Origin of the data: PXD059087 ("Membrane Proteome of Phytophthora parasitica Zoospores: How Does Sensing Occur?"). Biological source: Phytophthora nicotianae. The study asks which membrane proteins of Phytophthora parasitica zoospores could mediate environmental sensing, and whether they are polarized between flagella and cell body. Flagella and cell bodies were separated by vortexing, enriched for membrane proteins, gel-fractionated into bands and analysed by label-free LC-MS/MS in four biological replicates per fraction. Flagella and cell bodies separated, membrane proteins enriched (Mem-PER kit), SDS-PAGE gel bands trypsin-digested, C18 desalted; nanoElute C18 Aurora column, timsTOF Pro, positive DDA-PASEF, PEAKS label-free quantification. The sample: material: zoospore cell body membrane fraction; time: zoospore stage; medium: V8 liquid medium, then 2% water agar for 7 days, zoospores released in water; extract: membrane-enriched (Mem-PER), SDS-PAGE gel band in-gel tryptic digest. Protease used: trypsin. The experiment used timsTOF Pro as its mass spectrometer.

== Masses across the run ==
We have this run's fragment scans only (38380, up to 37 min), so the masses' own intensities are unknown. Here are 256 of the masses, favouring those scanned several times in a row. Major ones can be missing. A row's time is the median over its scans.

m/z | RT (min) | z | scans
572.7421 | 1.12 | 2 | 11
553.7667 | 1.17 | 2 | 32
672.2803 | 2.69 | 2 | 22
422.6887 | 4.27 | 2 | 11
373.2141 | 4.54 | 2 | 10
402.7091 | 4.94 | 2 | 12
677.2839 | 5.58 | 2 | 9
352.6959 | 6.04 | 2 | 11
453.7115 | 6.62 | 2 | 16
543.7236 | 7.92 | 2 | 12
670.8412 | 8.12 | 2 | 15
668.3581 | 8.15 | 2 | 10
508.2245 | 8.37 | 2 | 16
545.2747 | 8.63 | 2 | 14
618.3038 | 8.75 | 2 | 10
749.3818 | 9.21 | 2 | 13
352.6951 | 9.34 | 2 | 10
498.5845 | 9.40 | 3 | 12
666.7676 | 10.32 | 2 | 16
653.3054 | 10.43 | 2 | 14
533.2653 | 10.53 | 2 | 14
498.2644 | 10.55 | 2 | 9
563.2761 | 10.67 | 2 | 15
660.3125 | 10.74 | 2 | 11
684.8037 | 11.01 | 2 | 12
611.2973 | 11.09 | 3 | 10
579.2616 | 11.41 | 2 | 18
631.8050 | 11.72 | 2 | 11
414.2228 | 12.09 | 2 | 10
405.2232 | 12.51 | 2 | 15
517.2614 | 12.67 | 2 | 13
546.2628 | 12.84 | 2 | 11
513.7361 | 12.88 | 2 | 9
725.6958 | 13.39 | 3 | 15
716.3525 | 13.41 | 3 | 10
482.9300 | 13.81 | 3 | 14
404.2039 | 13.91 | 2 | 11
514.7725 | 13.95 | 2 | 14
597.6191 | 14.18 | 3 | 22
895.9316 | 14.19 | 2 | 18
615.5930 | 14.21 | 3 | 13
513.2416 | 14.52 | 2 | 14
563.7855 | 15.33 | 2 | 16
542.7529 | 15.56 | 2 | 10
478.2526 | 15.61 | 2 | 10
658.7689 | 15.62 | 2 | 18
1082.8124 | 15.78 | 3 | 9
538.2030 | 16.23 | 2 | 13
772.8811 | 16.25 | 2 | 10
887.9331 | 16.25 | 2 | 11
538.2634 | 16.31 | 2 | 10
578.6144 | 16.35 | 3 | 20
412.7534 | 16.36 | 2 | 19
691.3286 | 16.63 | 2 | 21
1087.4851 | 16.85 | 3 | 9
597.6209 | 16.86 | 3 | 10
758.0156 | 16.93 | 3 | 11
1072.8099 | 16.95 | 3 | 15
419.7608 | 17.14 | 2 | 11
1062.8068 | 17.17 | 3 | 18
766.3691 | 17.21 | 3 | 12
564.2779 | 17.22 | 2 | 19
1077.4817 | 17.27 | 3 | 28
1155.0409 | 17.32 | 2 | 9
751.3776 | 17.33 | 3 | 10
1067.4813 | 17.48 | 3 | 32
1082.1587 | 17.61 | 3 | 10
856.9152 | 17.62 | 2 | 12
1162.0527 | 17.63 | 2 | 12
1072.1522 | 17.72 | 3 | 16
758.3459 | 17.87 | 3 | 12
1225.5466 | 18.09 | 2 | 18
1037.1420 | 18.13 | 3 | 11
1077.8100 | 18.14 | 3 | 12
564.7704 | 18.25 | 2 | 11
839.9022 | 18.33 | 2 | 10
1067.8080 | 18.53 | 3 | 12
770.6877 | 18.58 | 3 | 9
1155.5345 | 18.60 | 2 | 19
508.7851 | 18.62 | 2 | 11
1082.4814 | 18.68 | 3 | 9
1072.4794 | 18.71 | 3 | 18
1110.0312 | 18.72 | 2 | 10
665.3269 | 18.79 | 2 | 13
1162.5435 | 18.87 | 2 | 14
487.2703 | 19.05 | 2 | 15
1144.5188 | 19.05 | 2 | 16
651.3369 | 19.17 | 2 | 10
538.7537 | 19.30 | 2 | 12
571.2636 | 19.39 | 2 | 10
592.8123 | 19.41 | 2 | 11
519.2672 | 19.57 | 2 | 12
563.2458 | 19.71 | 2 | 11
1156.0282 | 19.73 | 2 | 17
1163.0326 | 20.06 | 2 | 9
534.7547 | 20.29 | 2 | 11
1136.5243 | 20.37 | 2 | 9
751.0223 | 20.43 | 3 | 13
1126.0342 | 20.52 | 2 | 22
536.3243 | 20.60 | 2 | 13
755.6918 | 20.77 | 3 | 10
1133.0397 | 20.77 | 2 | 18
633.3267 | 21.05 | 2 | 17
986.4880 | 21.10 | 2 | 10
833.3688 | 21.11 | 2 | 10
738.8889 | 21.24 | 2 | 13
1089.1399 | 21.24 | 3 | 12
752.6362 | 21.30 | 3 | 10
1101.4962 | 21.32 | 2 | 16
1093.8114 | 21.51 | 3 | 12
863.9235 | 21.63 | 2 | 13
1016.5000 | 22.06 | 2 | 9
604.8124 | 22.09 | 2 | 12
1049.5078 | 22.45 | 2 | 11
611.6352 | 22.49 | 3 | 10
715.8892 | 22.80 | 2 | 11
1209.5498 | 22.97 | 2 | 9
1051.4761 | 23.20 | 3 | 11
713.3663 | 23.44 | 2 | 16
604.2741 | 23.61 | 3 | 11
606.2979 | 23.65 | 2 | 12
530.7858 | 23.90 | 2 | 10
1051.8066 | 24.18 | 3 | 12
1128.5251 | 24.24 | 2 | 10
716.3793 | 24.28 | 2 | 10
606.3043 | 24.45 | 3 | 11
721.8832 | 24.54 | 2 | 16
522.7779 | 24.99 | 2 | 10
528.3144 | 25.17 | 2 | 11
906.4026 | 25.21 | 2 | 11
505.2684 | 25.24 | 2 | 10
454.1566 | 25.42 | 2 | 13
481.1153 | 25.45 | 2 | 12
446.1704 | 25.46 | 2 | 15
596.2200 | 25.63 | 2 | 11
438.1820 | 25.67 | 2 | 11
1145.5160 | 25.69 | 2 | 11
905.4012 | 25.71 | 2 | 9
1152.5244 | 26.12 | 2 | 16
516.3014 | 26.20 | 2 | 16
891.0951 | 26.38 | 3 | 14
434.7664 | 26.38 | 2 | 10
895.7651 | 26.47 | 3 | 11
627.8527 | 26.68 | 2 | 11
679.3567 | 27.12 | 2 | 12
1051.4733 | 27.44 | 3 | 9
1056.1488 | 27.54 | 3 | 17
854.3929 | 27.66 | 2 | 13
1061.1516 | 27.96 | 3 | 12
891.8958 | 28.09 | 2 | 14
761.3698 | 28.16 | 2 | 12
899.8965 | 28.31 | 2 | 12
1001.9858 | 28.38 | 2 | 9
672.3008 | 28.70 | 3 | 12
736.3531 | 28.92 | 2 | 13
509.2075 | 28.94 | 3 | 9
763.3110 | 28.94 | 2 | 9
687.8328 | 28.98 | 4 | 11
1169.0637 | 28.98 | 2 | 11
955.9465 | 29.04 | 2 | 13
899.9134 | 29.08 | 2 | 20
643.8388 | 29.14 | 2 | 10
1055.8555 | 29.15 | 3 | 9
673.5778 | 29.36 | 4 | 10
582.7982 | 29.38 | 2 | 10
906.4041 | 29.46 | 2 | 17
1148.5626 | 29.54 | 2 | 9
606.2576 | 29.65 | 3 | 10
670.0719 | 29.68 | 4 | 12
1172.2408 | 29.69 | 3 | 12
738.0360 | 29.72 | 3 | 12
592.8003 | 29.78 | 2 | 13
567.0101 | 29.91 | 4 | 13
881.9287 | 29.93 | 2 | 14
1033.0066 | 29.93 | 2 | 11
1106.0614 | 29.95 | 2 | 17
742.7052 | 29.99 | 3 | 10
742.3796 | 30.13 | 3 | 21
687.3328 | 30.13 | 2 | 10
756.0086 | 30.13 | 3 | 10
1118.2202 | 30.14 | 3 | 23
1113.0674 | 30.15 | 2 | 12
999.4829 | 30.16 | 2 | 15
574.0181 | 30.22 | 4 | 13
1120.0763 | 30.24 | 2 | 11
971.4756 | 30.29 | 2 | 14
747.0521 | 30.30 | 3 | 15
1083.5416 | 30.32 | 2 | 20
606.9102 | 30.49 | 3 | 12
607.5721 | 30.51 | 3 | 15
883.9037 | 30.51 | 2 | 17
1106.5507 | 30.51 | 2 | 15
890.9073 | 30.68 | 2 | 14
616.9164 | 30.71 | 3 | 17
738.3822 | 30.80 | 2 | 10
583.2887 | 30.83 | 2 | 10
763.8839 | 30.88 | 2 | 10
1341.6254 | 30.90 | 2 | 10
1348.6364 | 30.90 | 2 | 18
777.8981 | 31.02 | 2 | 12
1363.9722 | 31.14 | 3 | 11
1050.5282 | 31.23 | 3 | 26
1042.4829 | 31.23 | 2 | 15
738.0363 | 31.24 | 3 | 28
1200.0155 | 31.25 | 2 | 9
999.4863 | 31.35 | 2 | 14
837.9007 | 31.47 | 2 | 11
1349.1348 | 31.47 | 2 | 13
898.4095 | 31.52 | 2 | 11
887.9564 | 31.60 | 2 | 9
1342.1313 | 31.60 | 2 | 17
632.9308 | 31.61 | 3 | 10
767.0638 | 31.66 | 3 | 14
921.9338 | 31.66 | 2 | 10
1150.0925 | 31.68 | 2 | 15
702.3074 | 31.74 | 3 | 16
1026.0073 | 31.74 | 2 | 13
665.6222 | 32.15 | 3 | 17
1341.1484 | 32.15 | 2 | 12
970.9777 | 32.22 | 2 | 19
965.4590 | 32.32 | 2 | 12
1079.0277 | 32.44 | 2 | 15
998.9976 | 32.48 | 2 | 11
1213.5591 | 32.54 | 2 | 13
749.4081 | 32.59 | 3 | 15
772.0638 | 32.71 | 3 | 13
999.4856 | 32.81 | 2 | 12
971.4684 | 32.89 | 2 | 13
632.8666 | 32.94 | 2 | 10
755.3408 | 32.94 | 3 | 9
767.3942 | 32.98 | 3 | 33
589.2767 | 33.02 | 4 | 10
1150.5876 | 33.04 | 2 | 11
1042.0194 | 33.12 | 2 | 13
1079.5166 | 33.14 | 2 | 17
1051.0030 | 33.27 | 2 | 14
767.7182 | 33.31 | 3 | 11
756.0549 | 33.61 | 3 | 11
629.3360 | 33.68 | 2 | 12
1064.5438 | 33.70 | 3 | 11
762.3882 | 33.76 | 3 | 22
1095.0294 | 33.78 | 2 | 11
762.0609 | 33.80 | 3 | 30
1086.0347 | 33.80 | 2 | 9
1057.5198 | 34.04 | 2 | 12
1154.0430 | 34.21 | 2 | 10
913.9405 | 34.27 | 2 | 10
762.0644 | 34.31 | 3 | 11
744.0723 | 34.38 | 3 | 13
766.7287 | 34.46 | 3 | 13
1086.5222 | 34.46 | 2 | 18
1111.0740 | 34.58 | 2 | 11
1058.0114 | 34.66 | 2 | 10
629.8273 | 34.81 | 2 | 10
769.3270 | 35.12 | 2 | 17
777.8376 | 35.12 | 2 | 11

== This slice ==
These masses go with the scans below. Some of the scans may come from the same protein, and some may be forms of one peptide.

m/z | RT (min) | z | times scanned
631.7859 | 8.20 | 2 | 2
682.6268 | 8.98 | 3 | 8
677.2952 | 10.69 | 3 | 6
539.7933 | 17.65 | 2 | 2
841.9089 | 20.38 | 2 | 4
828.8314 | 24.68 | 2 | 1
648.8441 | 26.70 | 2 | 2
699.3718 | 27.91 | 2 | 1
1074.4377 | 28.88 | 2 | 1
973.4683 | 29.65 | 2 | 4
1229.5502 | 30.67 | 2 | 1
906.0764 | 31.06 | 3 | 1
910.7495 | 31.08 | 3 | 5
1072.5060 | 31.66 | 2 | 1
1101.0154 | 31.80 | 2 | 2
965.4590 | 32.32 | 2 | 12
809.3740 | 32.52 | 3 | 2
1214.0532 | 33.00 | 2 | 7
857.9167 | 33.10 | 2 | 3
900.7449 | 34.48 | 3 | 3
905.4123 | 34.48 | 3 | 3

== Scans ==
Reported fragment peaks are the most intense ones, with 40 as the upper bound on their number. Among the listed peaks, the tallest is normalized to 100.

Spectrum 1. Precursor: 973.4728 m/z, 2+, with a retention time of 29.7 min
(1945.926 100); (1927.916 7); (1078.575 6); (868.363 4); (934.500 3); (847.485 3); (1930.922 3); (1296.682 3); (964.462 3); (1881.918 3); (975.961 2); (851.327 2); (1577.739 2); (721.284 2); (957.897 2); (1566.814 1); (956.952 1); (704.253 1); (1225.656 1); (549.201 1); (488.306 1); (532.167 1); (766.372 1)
Identified fragments: 488.306 y4, 847.485 y7 +PYV, 1078.575 y10 +GSS, 1225.656 y11 +F, 1296.682 y12 +A, 549.201 b5, 721.284 b7 +TA, 868.363 b8 +F, 532.167 b5-17, 704.253 b7-17, 851.327 b8-17, 964.462 p-18^2, 1945.926 p
Proposed sequence: QSDM(+15.99)ATAFGSSPYVIVEK
Probability: 0.90

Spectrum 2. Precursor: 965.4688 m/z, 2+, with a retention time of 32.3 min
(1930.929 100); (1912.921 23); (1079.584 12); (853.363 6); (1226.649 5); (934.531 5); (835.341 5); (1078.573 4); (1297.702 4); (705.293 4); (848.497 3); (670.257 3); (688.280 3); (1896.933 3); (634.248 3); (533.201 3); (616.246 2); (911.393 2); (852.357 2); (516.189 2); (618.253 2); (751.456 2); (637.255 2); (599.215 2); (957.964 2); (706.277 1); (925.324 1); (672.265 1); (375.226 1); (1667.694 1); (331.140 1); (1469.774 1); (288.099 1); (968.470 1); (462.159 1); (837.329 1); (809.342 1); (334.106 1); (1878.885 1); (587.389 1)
Against scan 1, the neutral mass is about 16.01 Da lighter. Shared peaks include that scan's y10. Shifted by that mass: scan 1's b5 to 533.201, b7 to 705.293, b8 to 852.357.
Identified fragments: 375.226 y3 +VEK, 934.531 y8, 1078.573 y10 +GS, 462.159 b4, 533.201 b5 +A, 634.248 b6 +T, 705.293 b7 +A, 852.357 b8 +F, 616.246 b6-18, 835.341 b8-17
Proposed sequence: QSDMATAFGSSPYVIVEK
Probability: 0.90

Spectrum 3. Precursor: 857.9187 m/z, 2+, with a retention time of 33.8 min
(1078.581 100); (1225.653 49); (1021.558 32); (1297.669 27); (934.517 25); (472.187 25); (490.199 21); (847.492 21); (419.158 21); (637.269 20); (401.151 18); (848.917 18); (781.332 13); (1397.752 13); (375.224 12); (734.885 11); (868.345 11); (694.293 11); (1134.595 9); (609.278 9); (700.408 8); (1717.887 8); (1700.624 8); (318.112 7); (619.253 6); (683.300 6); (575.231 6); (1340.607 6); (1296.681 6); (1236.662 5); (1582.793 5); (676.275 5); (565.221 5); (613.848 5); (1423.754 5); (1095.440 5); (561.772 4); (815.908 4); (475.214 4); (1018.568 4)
Compared with scan 2, this peptide measures about 215.10 Da lighter. Shared peaks include that scan's y3, y8 and y10. Moved by the same mass: that scan's b6 to 419.158 (b4 here), b7 to 490.199 (b5 here), b8 to 637.269 (b6 here).
Identified fragments: 375.224 y3 +VEK, 847.492 y7, 934.517 y8 +S, 1021.558 y9 +S, 1078.581 y10 +G, 1225.653 y11 +F, 1296.681 y12 +A, 1397.752 y13 +T, 734.885 y14^2 +A, 318.112 b3 +DMA, 419.158 b4 +T, 490.199 b5 +A, 637.269 b6 +F, 694.293 b7 +G, 781.332 b8 +S, 868.345 b9 +S, 1340.607 b13, 1582.793 y15-17, 401.151 b4-18, 472.187 b5-18, 619.253 b6-18, 676.275 b7-18, 848.917 p-18^2
Proposed sequence: DMATAFGSSPYVIVEK
Probability: 0.99

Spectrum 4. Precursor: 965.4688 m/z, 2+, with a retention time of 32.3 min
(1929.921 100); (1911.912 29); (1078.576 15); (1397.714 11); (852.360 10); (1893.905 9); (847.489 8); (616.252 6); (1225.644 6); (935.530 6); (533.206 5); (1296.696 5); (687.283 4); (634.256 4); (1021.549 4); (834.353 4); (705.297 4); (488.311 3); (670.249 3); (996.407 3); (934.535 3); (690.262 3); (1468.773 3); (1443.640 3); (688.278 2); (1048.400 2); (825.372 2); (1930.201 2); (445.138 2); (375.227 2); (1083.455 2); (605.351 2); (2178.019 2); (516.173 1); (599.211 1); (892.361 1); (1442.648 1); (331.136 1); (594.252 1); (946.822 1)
Same precursor as scan 2 and at about the same time. Shared peaks include scan 2's b5, b6, b7, b8, y3, y8 and y10.
Identified fragments: 375.227 y3 +VEK, 488.311 y4 +I, 847.489 y7 +PYV, 934.535 y8 +S, 1021.549 y9 +S, 1078.576 y10 +G, 1225.644 y11 +F, 1296.696 y12 +A, 1397.714 y13 +T, 1468.773 y14 +A, 533.206 b5, 634.256 b6 +T, 705.297 b7 +A, 852.360 b8 +F, 996.407 b10 +GS, 1083.455 b11 +S, 1442.648 b14 +PYV, 445.138 b4-17, 516.173 b5-17, 616.252 b6-18, 687.283 b7-18, 688.278 b7-17, 834.353 b8-18, 892.361 b9-17
Proposed sequence: QSDMATAFGSSPYVIVEK
Probability: 0.99

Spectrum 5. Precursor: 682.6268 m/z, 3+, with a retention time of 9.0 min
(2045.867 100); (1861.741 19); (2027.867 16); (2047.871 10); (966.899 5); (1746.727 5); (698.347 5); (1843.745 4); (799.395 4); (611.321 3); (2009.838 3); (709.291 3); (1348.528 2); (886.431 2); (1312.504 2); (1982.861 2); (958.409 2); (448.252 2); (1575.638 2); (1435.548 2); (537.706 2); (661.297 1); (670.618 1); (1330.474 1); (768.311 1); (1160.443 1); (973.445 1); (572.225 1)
Identified fragments: 448.252 y4, 611.321 y5 +Y, 698.347 y6 +S, 799.395 y7 +T, 886.431 y8 +S, 973.445 y9 +S, 1575.638 y14, 1746.727 y16 +GN, 1861.741 y17 +D, 966.899 y18^2 +A, 768.311 b7, 1160.443 b11, 1348.528 b13 +ST, 1435.548 b14 +S, 1843.745 y17-18, 709.291 b14-18^2, 661.297 p-64^3, 2045.867 p
Proposed sequence: LADGNC(+57.02)HM(+15.99)TGSSTSYTATR
Probability: 0.98

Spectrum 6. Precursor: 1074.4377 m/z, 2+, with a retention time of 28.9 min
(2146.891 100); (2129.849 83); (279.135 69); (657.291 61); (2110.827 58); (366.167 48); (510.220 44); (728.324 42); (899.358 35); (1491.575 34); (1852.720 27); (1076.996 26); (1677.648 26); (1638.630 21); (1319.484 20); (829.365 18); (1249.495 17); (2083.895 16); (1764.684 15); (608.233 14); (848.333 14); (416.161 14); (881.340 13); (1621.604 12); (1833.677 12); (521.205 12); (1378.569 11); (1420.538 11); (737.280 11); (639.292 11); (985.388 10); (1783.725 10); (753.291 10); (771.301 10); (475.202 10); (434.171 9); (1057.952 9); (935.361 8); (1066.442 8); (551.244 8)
Identified fragments: 279.135 y2 +PY, 366.167 y3 +S, 510.220 y5 +GS, 657.291 y6 +F, 728.324 y7 +A, 829.365 y8 +T, 1249.495 y12, 434.171 b4, 521.205 b5 +S, 608.233 b6 +S, 771.301 b7 +Y, 899.358 b8 +Q, 1319.484 b12, 1420.538 b13 +T, 1491.575 b14 +A, 1638.630 b15 +F, 416.161 b4-18, 753.291 b7-18, 881.340 b8-18, 1621.604 b15-17, 1677.648 b16-18, 1764.684 b17-18, 1852.720 b18-17
Proposed sequence: C(+57.02)SSVSSYQSDM(+15.99)ATAFGSSPY
Probability: 0.99

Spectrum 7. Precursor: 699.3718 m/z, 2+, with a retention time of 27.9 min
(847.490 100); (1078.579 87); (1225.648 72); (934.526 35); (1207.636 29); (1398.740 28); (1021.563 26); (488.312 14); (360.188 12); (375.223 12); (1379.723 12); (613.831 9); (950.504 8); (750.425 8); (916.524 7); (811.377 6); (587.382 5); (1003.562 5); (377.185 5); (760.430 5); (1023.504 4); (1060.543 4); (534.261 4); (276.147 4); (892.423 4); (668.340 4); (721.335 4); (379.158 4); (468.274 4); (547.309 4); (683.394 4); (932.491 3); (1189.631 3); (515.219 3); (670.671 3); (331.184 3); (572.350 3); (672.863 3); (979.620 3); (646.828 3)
Relative to scan 3, the neutral mass is about 317.09 Da lighter. The peaks in common include that scan's y3, y7, y8, y9, y10 and y11. Shifted by that mass: that scan's b13 to 1023.504 (b10 here).
Identified fragments: 375.223 y3 +VEK, 488.312 y4 +I, 587.382 y5 +V, 750.425 y6 +Y, 847.490 y7 +P, 934.526 y8 +S, 1021.563 y9 +S, 1078.579 y10 +G, 1225.648 y11 +F, 377.185 b4, 811.377 b8, 1023.504 b10 +VI, 916.524 y8-18, 1003.562 y9-18, 1207.636 y11-18, 892.423 b9-18
Proposed sequence: TAFGSSPYVIVEK
Probability: 0.99

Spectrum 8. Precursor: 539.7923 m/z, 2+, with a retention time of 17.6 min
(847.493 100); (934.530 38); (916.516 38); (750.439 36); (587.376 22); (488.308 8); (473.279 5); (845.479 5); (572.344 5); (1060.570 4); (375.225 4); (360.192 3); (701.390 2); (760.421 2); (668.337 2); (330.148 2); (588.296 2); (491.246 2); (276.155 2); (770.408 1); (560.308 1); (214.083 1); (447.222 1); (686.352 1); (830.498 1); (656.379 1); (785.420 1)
Relative to scan 7, the neutral mass is about 319.16 Da lighter. Shared peaks include that scan's y3, y4, y5, y6, y7 and y8.
Identified fragments: 276.155 y2 +EK, 375.225 y3 +V, 488.308 y4 +I, 587.376 y5 +V, 750.439 y6 +Y, 847.493 y7 +P, 934.530 y8 +S, 916.516 y8-18, 214.083 b3-18, 686.352 b7-18, 785.420 b8-18, 360.192 internal PYV, 447.222 internal SPYV, 473.279 internal PYVI, 572.344 internal PYVIV, 701.390 internal PYVIVE
Proposed sequence: GSSPYVIVEK
Probability: 0.99

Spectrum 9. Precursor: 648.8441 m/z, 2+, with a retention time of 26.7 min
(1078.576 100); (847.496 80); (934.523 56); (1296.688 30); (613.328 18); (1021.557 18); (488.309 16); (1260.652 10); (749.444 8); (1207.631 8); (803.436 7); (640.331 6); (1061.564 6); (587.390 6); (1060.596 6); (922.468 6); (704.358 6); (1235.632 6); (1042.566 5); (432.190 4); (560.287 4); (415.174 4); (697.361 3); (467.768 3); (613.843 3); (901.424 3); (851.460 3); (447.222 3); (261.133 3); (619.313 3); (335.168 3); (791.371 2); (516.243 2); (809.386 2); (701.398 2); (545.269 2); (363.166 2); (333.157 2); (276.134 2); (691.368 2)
Against scan 7, this peptide measures about 101.06 Da lighter. Recurring here: scan 7's y4, y7, y8, y9 and y10. Shifted by that mass: scan 7's b4 to 276.134 (b3 here), b10 to 922.468 (b9 here).
Identified fragments: 488.309 y4, 847.496 y7 +PYV, 934.523 y8 +S, 467.768 y8^2, 1021.557 y9 +S, 1078.576 y10 +G, 613.328 y11^2 +F, 276.134 b3 +AFG, 363.166 b4 +S, 809.386 b8, 922.468 b9 +I, 1061.564 y10-17, 1207.631 y11-18, 432.190 b5-18, 791.371 b8-18, 640.331 p-17^2, 1296.688 p, 447.222 internal SPYV
Proposed sequence: AFGSSPYVIVEK
Probability: 0.99

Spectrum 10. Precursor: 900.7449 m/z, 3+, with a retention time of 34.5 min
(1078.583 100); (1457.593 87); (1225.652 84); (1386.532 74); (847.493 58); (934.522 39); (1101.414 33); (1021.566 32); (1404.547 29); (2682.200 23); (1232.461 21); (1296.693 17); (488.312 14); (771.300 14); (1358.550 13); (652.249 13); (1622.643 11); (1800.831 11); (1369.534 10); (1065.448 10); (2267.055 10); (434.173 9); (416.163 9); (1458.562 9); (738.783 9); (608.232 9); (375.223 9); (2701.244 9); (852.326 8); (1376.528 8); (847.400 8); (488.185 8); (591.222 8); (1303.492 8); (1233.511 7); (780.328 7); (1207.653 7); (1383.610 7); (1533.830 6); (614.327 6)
Relative to scan 2, this peptide measures about 770.29 Da heavier. The peaks in common include that scan's y3, y8 and y10. Shifted by that mass: that scan's b4 to 1232.461 (b11 here), b5 to 1303.492 (b12 here), b6 to 1404.547 (b13 here), b8 to 1622.643 (b15 here).
Identified fragments: 375.223 y3 +VEK, 488.312 y4 +I, 847.493 y7 +PYV, 934.522 y8 +S, 1021.566 y9 +S, 1078.583 y10 +G, 1225.652 y11 +F, 1296.693 y12 +A, 2267.055 y21, 847.400 y24^3 +SSV, 434.173 b4, 608.232 b6 +SS, 771.300 b7 +Y, 1101.414 b10 +QSD, 1232.461 b11 +M, 1303.492 b12 +A, 1404.547 b13 +T, 1622.643 b15 +AF, 1207.653 y11-18, 416.163 b4-18, 1386.532 b13-18, 1457.593 b14-18, 1458.562 b14-17
Proposed sequence: C(+57.02)SSVSSYQSDMATAFGSSPYVIVEK
Probability: 0.99

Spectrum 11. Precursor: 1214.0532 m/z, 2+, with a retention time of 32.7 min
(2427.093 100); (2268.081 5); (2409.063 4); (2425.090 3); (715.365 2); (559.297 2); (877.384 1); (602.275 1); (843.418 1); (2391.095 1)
Identified fragments: 559.297 y4, 602.275 b7, 715.365 b8 +I, 843.418 b9 +Q
Proposed sequence: SADGSAIIQSYNDNLC(+57.02)GTPWTR selected as M+1
Probability: 0.25
Next best: SADGSAIIQSYN(+0.98)DNLC(+57.02)GTPWTR, 0.15; SADGSAIIQSYNDN(+0.98)LC(+57.02)GTPWTR, 0.15

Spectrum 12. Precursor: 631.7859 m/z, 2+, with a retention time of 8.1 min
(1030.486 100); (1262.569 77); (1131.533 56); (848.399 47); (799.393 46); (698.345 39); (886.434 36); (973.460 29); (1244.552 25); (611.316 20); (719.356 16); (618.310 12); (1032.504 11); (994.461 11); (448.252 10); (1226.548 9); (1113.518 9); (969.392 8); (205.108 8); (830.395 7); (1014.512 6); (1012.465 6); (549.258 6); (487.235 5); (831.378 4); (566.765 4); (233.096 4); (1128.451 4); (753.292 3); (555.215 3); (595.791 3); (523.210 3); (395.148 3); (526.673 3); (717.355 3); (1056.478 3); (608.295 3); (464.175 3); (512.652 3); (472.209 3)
Relative to scan 5, the neutral mass is about 783.30 Da lighter. The peaks in common include scan 5's y4, y5, y6, y7, y8 and y9.
Identified fragments: 448.252 y4, 611.316 y5 +Y, 698.345 y6 +S, 799.393 y7 +T, 886.434 y8 +S, 973.460 y9 +S, 487.235 y9^2, 1030.486 y10 +G, 1131.533 y11 +T, 233.096 b2 +MT, 464.175 b5 +GSS, 1012.465 y10-18, 1113.518 y11-18, 969.392 b10-18, 1262.569 p
Proposed sequence: MTGSSTSYTATR
Probability: 0.99

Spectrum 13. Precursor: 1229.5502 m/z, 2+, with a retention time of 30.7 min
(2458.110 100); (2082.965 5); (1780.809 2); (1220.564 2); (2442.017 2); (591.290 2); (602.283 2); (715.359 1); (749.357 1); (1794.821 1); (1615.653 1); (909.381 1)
Identified fragments: 591.290 y4, 749.357 y6 +GT, 909.381 y7 +C(+57.02), 1615.653 y13, 602.283 b7, 715.359 b8 +I, 1220.564 p-18^2
Proposed sequence: SADGSAIIQSYNDNLC(+57.02)GTPW(+31.99)TR
Probability: 0.35

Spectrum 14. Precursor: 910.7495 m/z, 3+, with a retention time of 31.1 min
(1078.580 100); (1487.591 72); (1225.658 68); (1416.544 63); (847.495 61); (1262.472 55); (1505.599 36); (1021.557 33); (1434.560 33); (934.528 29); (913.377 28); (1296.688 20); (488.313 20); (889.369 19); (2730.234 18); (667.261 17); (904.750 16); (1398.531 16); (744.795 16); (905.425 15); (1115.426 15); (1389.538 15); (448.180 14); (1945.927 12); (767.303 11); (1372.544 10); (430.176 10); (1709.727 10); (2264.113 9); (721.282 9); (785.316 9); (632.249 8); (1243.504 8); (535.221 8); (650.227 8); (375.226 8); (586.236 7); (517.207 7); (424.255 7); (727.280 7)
Against scan 10, this peptide measures about 30.01 Da heavier. Recurring here: scan 10's y3, y4, y7, y8, y9, y10, y11 and y12. Moved by the same mass: that scan's b11 to 1262.472, b13 to 1434.560.
Identified fragments: 375.226 y3 +VEK, 488.313 y4 +I, 847.495 y7 +PYV, 424.255 y7^2, 934.528 y8 +S, 1021.557 y9 +S, 1078.580 y10 +G, 1225.658 y11 +F, 1296.688 y12 +A, 1945.927 y18, 535.221 b5, 785.316 b7 +SY, 913.377 b8 +Q, 1115.426 b10 +SD, 1262.472 b11 +M(+15.99), 1434.560 b13 +AT, 1505.599 b14 +A, 430.176 b4-18, 517.207 b5-18, 767.303 b7-18, 1416.544 b13-18, 1487.591 b14-18, 904.750 p-18^3, 2730.234 p
Proposed sequence: C(+71.04)SSVSSYQSDM(+15.99)ATAFGSSPYVIVEK
Probability: 0.70

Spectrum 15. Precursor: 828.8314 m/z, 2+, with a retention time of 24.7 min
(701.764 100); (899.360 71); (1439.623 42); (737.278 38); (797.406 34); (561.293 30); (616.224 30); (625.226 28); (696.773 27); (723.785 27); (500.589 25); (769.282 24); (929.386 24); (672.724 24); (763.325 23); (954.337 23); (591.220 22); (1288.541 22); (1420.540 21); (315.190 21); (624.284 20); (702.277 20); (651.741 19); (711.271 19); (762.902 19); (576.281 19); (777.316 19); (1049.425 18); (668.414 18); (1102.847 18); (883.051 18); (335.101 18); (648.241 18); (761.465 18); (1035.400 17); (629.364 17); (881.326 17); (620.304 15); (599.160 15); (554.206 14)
Identified fragments: 1049.425 y9, 335.101 b3 +C(+57.02)SS, 899.360 b8, 1420.540 b13
Proposed sequence: C(+57.02)SSVSSYQSDM(+15.99)ATAF
Probability: 0.55

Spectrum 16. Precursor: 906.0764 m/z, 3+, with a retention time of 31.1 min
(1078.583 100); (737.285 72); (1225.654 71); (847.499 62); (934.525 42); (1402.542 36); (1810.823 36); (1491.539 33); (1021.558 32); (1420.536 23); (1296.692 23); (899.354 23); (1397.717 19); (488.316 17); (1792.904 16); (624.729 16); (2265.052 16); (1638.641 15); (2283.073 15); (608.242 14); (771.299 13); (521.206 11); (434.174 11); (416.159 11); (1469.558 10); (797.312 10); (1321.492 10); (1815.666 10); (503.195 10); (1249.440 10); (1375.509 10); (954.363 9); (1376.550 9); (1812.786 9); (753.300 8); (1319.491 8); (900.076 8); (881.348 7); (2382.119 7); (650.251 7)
Against scan 10, this peptide measures about 15.99 Da heavier. Shared peaks include that scan's b7, y4, y7, y8, y9, y10, y11 and y12. Moved by the same mass: scan 10's b12 to 1319.491, b13 to 1420.536, b15 to 1638.641, y21 to 2283.073.
Identified fragments: 488.316 y4, 847.499 y7 +PYV, 934.525 y8 +S, 1021.558 y9 +S, 1078.583 y10 +G, 1225.654 y11 +F, 1296.692 y12 +A, 1397.717 y13 +T, 2283.073 y21, 2382.119 y22 +V, 434.174 b4, 521.206 b5 +S, 608.242 b6 +S, 771.299 b7 +Y, 899.354 b8 +Q, 1319.491 b12, 1420.536 b13 +T, 1638.641 b15 +AF, 2265.052 y21-18, 416.159 b4-18, 503.195 b5-18, 753.300 b7-18, 881.348 b8-18, 1402.542 b13-18, 900.076 p-18^3
Proposed sequence: C(+57.02)SSVSSYQSDM(+15.99)ATAFGSSPYVIVEK
Probability: 0.99

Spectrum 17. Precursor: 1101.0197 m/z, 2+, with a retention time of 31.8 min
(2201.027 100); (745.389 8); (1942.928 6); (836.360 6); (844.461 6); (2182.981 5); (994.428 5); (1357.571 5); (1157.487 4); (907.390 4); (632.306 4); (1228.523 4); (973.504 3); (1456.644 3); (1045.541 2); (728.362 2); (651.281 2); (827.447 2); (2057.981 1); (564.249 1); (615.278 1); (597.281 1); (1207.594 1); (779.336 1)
Identified fragments: 564.249 y5, 651.281 y6 +S, 779.336 y7 +Q, 836.360 y8 +G, 907.390 y9 +A, 994.428 y10 +S, 1157.487 y11 +Y, 1228.523 y12 +A, 1357.571 y13 +E, 1456.644 y14 +V, 1942.928 y18, 632.306 b6, 745.389 b7 +I, 844.461 b8 +V, 973.504 b9 +E, 1207.594 b11 +AY, 615.278 b6-17, 728.362 b7-17, 2201.027 p
Proposed sequence: GSNPYLIVEAYSAGQSC(+57.02)AADK
Probability: 0.99

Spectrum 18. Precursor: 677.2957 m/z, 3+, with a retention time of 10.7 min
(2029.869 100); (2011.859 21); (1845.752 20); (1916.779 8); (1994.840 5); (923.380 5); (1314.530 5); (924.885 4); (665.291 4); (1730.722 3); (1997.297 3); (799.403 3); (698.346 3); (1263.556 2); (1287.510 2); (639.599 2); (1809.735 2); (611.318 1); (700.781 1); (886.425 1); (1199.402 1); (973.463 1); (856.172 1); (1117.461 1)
Against scan 5, the neutral mass is about 15.99 Da lighter. Shared peaks include scan 5's y5, y6, y7, y8 and y9. Moved by the same mass: that scan's y16 to 1730.722, y17 to 1845.752.
Identified fragments: 611.318 y5, 698.346 y6 +S, 799.403 y7 +T, 886.425 y8 +S, 973.463 y9 +S, 1730.722 y16, 1845.752 y17 +D, 923.380 y17^2, 1916.779 y18 +A, 639.599 y18^3, 1314.530 b13-18, 2029.869 p
Proposed sequence: LADGNC(+57.02)HMTGSSTSYTATR
Probability: 0.90

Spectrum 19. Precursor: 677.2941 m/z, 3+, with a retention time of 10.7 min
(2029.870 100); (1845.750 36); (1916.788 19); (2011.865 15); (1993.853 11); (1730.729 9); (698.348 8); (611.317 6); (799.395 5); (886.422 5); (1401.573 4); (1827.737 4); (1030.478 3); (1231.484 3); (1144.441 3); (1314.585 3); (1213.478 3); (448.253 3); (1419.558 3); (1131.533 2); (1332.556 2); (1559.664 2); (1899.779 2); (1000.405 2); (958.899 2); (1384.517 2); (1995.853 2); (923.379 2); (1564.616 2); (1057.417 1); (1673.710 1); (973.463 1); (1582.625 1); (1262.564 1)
Same precursor as scan 18 and at about the same time. Recurring here: that scan's y6, y7, y8, y9, y16, y17, y17^2 and y18.
Identified fragments: 448.253 y4, 611.317 y5 +Y, 698.348 y6 +S, 799.395 y7 +T, 886.422 y8 +S, 973.463 y9 +S, 1030.478 y10 +G, 1131.533 y11 +T, 1262.564 y12 +M, 1559.664 y14 +C(+57.02)H, 1673.710 y15 +N, 1730.729 y16 +G, 1845.750 y17 +D, 923.379 y17^2, 1916.788 y18 +A, 958.899 y18^2, 1000.405 b9, 1057.417 b10 +G, 1144.441 b11 +S, 1231.484 b12 +S, 1332.556 b13 +T, 1419.558 b14 +S, 1582.625 b15 +Y, 1827.737 y17-18, 1899.779 y18-17, 1213.478 b12-18, 1401.573 b14-18, 1564.616 b15-18, 2029.870 p
Proposed sequence: LADGNC(+57.02)HMTGSSTSYTATR
Probability: 0.99

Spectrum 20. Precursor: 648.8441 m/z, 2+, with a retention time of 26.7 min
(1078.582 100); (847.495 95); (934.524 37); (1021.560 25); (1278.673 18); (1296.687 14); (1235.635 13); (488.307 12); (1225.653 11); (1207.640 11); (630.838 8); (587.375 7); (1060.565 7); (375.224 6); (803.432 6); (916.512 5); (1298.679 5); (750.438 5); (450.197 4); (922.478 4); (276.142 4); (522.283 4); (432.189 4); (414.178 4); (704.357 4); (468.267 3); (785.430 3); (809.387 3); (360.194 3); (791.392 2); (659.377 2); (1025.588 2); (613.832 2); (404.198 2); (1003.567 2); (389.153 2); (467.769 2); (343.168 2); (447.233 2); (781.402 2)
Same precursor as scan 9 and at about the same time. Recurring here: scan 9's b8, b9, y4, y7, y8, y8^2, y9 and y10.
Identified fragments: 375.224 y3 +VEK, 488.307 y4 +I, 587.375 y5 +V, 750.438 y6 +Y, 847.495 y7 +P, 934.524 y8 +S, 467.769 y8^2, 1021.560 y9 +S, 1078.582 y10 +G, 1225.653 y11 +F, 450.197 b5, 809.387 b8 +PYV, 922.478 b9 +I, 916.512 y8-18, 1060.565 y10-18, 1207.640 y11-18, 432.189 b5-18, 1296.687 p, 360.194 internal PYV
Proposed sequence: AFGSSPYVIVEK
Probability: 0.99

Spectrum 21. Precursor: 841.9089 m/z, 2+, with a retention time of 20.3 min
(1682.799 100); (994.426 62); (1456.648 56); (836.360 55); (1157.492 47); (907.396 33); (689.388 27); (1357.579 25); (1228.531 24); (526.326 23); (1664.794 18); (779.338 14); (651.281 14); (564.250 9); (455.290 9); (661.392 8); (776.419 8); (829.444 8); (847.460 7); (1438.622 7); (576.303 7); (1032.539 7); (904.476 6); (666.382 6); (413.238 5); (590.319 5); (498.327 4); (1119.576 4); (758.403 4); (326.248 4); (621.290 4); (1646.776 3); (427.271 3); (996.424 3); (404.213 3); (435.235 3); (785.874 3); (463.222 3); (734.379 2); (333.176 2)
Relative to scan 17, this peptide measures about 518.22 Da lighter. The peaks in common include that scan's y7, y8, y9, y10, y11, y12, y13 and y14. Moved by the same mass: scan 17's b8 to 326.248 (b3 here), b9 to 455.290 (b4 here), b11 to 689.388 (b6 here).
Identified fragments: 333.176 y3 +ADK, 404.213 y4 +A, 564.250 y5 +C(+57.02), 651.281 y6 +S, 779.338 y7 +Q, 836.360 y8 +G, 907.396 y9 +A, 994.426 y10 +S, 1157.492 y11 +Y, 1228.531 y12 +A, 1357.579 y13 +E, 1456.648 y14 +V, 326.248 b3 +LIV, 455.290 b4 +E, 526.326 b5 +A, 689.388 b6 +Y, 776.419 b7 +S, 847.460 b8 +A, 904.476 b9 +G, 1032.539 b10 +Q, 1119.576 b11 +S, 1438.622 y14-18, 758.403 b7-18, 829.444 b8-18, 498.327 a5, 661.392 a6, 413.238 internal IVEA, 463.222 internal VEAY
Proposed sequence: LIVEAYSAGQSC(+57.02)AADK
Probability: 0.99

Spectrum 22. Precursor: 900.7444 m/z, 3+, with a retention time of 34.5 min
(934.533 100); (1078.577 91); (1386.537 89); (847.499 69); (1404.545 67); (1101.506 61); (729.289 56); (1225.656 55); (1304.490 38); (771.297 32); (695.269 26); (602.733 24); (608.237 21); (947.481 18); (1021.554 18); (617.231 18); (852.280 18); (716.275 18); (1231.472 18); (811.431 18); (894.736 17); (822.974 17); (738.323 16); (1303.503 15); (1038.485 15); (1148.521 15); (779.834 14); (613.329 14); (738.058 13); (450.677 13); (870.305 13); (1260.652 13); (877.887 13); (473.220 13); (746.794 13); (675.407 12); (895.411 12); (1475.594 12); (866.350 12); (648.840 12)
Same precursor as scan 10 and at about the same time. Recurring here: that scan's b7, b12, b13, y7, y8, y9, y10 and y11.
Identified fragments: 847.499 y7, 934.533 y8 +S, 1021.554 y9 +S, 1078.577 y10 +G, 1225.656 y11 +F, 613.329 y11^2, 648.840 y12^2 +A, 608.237 b6, 771.297 b7 +Y, 1303.503 b12, 1404.545 b13 +T, 1475.594 b14 +A, 1038.485 y19-17^2, 1386.537 b13-18, 894.736 p-18^3
Proposed sequence: C(+57.02)SSVSSYQSDMATAFGSSPYVIVEK
Probability: 0.90

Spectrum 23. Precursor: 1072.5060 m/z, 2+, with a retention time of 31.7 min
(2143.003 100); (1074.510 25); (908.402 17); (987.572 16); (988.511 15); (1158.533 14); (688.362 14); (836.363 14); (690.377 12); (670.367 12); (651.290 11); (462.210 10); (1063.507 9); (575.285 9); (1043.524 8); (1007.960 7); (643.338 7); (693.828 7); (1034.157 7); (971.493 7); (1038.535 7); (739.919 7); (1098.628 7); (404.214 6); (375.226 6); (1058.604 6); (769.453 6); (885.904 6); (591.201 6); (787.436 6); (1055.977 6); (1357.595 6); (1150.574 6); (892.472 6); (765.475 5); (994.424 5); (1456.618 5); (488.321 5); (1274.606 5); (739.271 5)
Relative to scan 17, the neutral mass is about 57.03 Da lighter. Recurring here: that scan's y8, y10, y13 and y14. Shifted by that mass: scan 17's b6 to 575.285 (b5 here), b7 to 688.362 (b6 here), b8 to 787.436 (b7 here), b11 to 1150.574 (b10 here).
Identified fragments: 404.214 y4, 836.363 y8, 994.424 y10 +SA, 1357.595 y13 +EAY, 1456.618 y14 +V, 575.285 b5, 688.362 b6 +I, 787.436 b7 +V, 1150.574 b10 +EAY, 670.367 b6-18, 1063.507 p-18^2
Proposed sequence: SNPYLIVEAYSAGQSC(+57.02)AADK
Probability: 0.90

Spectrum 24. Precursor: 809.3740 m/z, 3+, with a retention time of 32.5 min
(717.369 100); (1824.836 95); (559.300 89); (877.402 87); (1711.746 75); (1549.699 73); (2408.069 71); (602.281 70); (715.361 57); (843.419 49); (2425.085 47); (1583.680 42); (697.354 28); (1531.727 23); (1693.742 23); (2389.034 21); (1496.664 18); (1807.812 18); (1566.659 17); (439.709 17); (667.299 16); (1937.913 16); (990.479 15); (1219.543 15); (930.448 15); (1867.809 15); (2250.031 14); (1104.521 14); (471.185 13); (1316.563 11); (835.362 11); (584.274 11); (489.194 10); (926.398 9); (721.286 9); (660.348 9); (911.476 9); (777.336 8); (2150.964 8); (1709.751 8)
Identified fragments: 559.300 y4, 660.348 y5 +T, 717.369 y6 +G, 877.402 y7 +C(+57.02), 990.479 y8 +L, 1104.521 y9 +N, 1219.543 y10 +D, 667.299 y11^2 +N, 1496.664 y12 +Y, 1583.680 y13 +S, 1711.746 y14 +Q, 1824.836 y15 +I, 1937.913 y16 +I, 489.194 b6, 602.281 b7 +I, 715.361 b8 +I, 843.419 b9 +Q, 930.448 b10 +S, 1549.699 b15, 1709.751 b16 +C(+57.02), 1867.809 b18 +GT, 2150.964 b20 +PW, 1316.563 y11-17, 1566.659 y13-17, 1693.742 y14-18, 1807.812 y15-17, 2250.031 y20-18, 471.185 b6-18, 584.274 b7-18, 697.354 b8-18, 1531.727 b15-18
Proposed sequence: SADGSAIIQSYNDNLC(+57.02)GTPWTR
Probability: 0.99

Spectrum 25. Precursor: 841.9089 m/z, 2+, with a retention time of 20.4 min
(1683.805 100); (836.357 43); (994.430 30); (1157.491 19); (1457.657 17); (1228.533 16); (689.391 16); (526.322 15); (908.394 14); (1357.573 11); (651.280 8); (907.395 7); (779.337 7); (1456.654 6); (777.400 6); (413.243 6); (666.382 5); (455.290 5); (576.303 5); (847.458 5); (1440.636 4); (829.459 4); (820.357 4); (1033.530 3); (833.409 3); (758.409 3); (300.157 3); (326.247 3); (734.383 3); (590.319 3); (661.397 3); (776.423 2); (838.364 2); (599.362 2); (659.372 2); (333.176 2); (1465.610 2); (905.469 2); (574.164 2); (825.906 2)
The same precursor as scan 21 and at about the same time. Recurring here: scan 21's y7, y8, y9, y10, y11, y12, y13 and y14.
Identified fragments: 333.176 y3 +ADK, 651.280 y6 +SC(+57.02)A, 779.337 y7 +Q, 836.357 y8 +G, 907.395 y9 +A, 994.430 y10 +S, 1157.491 y11 +Y, 1228.533 y12 +A, 1357.573 y13 +E, 1456.654 y14 +V, 326.247 b3 +LIV, 455.290 b4 +E, 526.322 b5 +A, 689.391 b6 +Y, 776.423 b7 +S, 847.458 b8 +A, 758.409 b7-18, 829.459 b8-18, 661.397 a6, 300.157 internal VEA, 413.243 internal IVEA
Proposed sequence: LIVEAYSAGQSC(+57.02)AADK
Probability: 0.99

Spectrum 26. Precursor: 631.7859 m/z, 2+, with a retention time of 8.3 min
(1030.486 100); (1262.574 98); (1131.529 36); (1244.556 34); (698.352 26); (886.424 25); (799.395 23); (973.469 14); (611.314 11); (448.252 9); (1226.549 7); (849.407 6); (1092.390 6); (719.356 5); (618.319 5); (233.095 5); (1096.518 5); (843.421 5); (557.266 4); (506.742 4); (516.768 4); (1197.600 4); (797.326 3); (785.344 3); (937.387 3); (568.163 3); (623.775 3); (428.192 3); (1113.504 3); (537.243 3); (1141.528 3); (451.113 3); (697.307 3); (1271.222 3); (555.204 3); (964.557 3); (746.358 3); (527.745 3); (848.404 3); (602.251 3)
The same precursor as scan 12 and at about the same time. Recurring here: scan 12's y4, y5, y6, y7, y8, y9, y10 and y11.
Identified fragments: 448.252 y4, 611.314 y5 +Y, 698.352 y6 +S, 799.395 y7 +T, 886.424 y8 +S, 973.469 y9 +S, 1030.486 y10 +G, 1131.529 y11 +T, 233.095 b2 +MT, 506.742 y10-18^2, 1113.504 y11-18, 557.266 y11-18^2, 797.326 b8-18, 1262.574 p
Proposed sequence: MTGSSTSYTATR
Probability: 0.99

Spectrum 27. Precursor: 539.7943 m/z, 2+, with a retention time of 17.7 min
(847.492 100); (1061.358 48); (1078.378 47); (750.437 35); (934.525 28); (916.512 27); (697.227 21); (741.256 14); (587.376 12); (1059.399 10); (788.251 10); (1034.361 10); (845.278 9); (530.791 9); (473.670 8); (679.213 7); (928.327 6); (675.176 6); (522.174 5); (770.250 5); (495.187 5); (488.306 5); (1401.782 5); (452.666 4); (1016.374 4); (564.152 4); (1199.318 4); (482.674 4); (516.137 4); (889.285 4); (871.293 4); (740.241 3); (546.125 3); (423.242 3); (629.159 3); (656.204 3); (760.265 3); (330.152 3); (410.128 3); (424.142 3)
The same precursor as scan 8 and at about the same time. Recurring here: scan 8's y4, y5, y6, y7 and y8.
Identified fragments: 488.306 y4, 587.376 y5 +V, 750.437 y6 +Y, 847.492 y7 +P, 934.525 y8 +S, 916.512 y8-18, 530.791 p-18^2
Proposed sequence: GSSPYVIVEK
Probability: 0.99

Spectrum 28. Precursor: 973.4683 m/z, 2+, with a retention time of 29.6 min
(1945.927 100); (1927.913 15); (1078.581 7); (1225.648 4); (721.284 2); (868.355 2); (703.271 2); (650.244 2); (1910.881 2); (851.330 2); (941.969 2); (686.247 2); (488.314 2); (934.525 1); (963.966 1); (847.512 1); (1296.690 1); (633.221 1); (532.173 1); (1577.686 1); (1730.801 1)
The same precursor as scan 1 and at about the same time. Shared peaks include scan 1's b7, b8, y4, y10, y11 and y12.
Identified fragments: 488.314 y4, 934.525 y8, 1078.581 y10 +GS, 1225.648 y11 +F, 1296.690 y12 +A, 650.244 b6, 721.284 b7 +A, 868.355 b8 +F, 532.173 b5-17, 633.221 b6-17, 703.271 b7-18, 851.330 b8-17, 1945.927 p
Proposed sequence: QSDM(+15.99)ATAFGSSPYVIVEK
Probability: 0.90

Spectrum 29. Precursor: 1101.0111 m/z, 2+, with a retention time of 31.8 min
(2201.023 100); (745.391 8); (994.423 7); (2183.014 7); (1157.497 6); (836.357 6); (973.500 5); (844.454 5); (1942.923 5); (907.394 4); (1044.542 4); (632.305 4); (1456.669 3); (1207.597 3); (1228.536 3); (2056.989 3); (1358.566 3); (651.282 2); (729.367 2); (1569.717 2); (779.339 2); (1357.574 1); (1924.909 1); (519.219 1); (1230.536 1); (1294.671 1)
The same precursor as scan 17 and at about the same time. Shared peaks include that scan's y7, y8, y9, y10, y11, y12, y13 and y18.
Identified fragments: 651.282 y6, 779.339 y7 +Q, 836.357 y8 +G, 907.394 y9 +A, 994.423 y10 +S, 1157.497 y11 +Y, 1228.536 y12 +A, 1357.574 y13 +E, 1569.717 y15 +IV, 1942.923 y18 +PYL, 2056.989 y19 +N, 519.219 b5, 632.305 b6 +L, 745.391 b7 +I, 844.454 b8 +V, 973.500 b9 +E, 1044.542 b10 +A, 1207.597 b11 +Y, 1924.909 y18-18, 2201.023 p
Proposed sequence: GSNPYLIVEAYSAGQSC(+57.02)AADK
Probability: 0.99

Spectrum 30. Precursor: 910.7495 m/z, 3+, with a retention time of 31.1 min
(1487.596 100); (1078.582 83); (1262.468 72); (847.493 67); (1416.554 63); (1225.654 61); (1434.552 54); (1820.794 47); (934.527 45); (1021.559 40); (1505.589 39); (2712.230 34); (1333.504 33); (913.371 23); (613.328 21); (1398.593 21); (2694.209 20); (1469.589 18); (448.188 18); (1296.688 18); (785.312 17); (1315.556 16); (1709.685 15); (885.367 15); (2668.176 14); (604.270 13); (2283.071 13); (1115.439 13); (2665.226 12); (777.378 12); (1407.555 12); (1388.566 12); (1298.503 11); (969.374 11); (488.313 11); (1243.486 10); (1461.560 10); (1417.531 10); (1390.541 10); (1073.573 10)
Relative to scan 16, this peptide measures about 14.02 Da heavier. Shared peaks include that scan's y4, y7, y8, y9, y10, y11, y12 and y21. Moved by the same mass: scan 16's b4 to 448.188, b7 to 785.312, b8 to 913.371, b12 to 1333.504, b13 to 1434.552.
Identified fragments: 488.313 y4, 847.493 y7 +PYV, 934.527 y8 +S, 1021.559 y9 +S, 1078.582 y10 +G, 1225.654 y11 +F, 613.328 y11^2, 1296.688 y12 +A, 2283.071 y21, 448.188 b4, 785.312 b7 +SSY, 913.371 b8 +Q, 1115.439 b10 +SD, 1262.468 b11 +M(+15.99), 1333.504 b12 +A, 1434.552 b13 +T, 1505.589 b14 +A, 1709.685 b16 +FG, 1416.554 b13-18, 1417.531 b13-17, 1487.596 b14-18
Proposed sequence: C(+71.04)SSVSSYQSDM(+15.99)ATAFGSSPYVIVEK
Probability: 0.70

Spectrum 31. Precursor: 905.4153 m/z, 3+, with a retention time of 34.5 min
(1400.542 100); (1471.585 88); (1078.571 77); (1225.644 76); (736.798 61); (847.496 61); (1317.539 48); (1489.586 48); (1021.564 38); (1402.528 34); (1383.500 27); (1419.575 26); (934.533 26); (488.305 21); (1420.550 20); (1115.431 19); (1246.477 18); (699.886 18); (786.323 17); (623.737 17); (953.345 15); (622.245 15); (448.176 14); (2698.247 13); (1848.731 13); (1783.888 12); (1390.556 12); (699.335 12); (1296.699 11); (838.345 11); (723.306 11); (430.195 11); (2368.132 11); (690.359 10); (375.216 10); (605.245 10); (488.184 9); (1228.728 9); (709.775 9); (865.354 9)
Identified fragments: 488.305 y4, 847.496 y7 +PYV, 934.533 y8 +S, 1021.564 y9 +S, 1078.571 y10 +G, 1225.644 y11 +F, 1296.699 y12 +A, 622.245 b6, 1115.431 b10, 1246.477 b11 +M, 1489.586 b14 +ATA, 690.359 y13-18^2, 1783.888 y17-18, 1400.542 b13-18, 1471.585 b14-18
Proposed sequence: C(+71.04)SSVSSYQSDMATAFGSSPYVIVEK
Probability: 0.35

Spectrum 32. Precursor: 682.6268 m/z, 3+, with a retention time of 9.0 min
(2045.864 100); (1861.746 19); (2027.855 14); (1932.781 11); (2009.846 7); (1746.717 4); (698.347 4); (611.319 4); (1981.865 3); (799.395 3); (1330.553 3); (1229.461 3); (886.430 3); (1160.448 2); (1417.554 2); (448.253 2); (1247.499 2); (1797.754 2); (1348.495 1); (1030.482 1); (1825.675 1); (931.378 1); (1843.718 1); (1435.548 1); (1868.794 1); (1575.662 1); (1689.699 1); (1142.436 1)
Same precursor as scan 5 and at about the same time. Recurring here: that scan's y4, y5, y6, y7, y8, y14, y16 and y17.
Identified fragments: 448.253 y4, 611.319 y5 +Y, 698.347 y6 +S, 799.395 y7 +T, 886.430 y8 +S, 1030.482 y10 +GS, 1575.662 y14, 1689.699 y15 +N, 1746.717 y16 +G, 1861.746 y17 +D, 931.378 y17^2, 1932.781 y18 +A, 1160.448 b11, 1435.548 b14 +STS, 1797.754 y17-64, 1843.718 y17-18, 1868.794 y18-64, 1142.436 b11-18, 1229.461 b12-18, 1417.554 b14-18, 2045.864 p
Proposed sequence: LADGNC(+57.02)HM(+15.99)TGSSTSYTATR
Probability: 0.90
Next best: LADGNC(+57.02)H(+15.99)MTGSSTSYTATR, 0.05

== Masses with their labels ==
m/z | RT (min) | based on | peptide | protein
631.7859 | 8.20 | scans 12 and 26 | MTGSSTSYTATR | Uncharacterized protein (A0A0W8CW84)
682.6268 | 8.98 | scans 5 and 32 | LADGNC(+57.02)HM(+15.99)TGSSTSYTATR | Uncharacterized protein (A0A0W8CW84)
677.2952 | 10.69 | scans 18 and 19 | LADGNC(+57.02)HMTGSSTSYTATR | Uncharacterized protein (A0A0W8CW84)
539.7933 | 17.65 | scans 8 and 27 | GSSPYVIVEK | Uncharacterized protein (A0A0W8CW84)
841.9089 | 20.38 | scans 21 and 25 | LIVEAYSAGQSC(+57.02)AADK | Uncharacterized protein (A0A0W8CW84)
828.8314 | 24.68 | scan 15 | C(+57.02)SSVSSYQSDM(+15.99)ATAF (uncertain) | Uncharacterized protein (A0A0W8CW84), if the peptide is right
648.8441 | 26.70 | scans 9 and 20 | AFGSSPYVIVEK | Uncharacterized protein (A0A0W8CW84)
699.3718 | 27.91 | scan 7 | TAFGSSPYVIVEK | Uncharacterized protein (A0A0W8CW84)
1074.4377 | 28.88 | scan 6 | C(+57.02)SSVSSYQSDM(+15.99)ATAFGSSPY | Uncharacterized protein (A0A0W8CW84)
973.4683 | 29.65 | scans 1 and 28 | QSDM(+15.99)ATAFGSSPYVIVEK | Uncharacterized protein (A0A0W8CW84)
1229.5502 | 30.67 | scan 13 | SADGSAIIQSYNDNLC(+57.02)GTPW(+31.99)TR (only a guess) | Uncharacterized protein (A0A0W8CW84), if the peptide is right
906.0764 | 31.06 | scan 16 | C(+57.02)SSVSSYQSDM(+15.99)ATAFGSSPYVIVEK | Uncharacterized protein (A0A0W8CW84)
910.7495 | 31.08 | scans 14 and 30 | C(+71.04)SSVSSYQSDM(+15.99)ATAFGSSPYVIVEK (uncertain) | Uncharacterized protein (A0A0W8CW84), if the peptide is right
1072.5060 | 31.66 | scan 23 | SNPYLIVEAYSAGQSC(+57.02)AADK | Uncharacterized protein (A0A0W8CW84)
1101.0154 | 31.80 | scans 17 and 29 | GSNPYLIVEAYSAGQSC(+57.02)AADK | Uncharacterized protein (A0A0W8CW84)
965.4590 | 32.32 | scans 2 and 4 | QSDMATAFGSSPYVIVEK | Uncharacterized protein (A0A0W8CW84)
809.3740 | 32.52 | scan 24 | SADGSAIIQSYNDNLC(+57.02)GTPWTR | Uncharacterized protein (A0A0W8CW84)
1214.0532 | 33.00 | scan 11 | SADGSAIIQSYNDNLC(+57.02)GTPWTR selected as M+1 (only a guess) | Uncharacterized protein (A0A0W8CW84), if the peptide is right
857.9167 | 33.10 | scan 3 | DMATAFGSSPYVIVEK | Uncharacterized protein (A0A0W8CW84)
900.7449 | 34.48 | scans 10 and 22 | C(+57.02)SSVSSYQSDMATAFGSSPYVIVEK | Uncharacterized protein (A0A0W8CW84)
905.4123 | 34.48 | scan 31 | C(+71.04)SSVSSYQSDMATAFGSSPYVIVEK (only a guess) | Uncharacterized protein (A0A0W8CW84), if the peptide is right

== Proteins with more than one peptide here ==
- Scans 1, 2, 3, 4, 5, 6, 7, 8, 9, 10, 12, 16, 17, 18, 19, 20, 21, 22, 23, 24, 25, 26, 27, 28, 29 and 32: 13 peptides of Uncharacterized protein (AM587_10004340, A0A0W8CW84). These scans cover residues 2045-2065, 2192-2216 and 2235-2275 of its 3014 residues. Scans 11, 13, 14, 15, 30 and 31 may belong here too.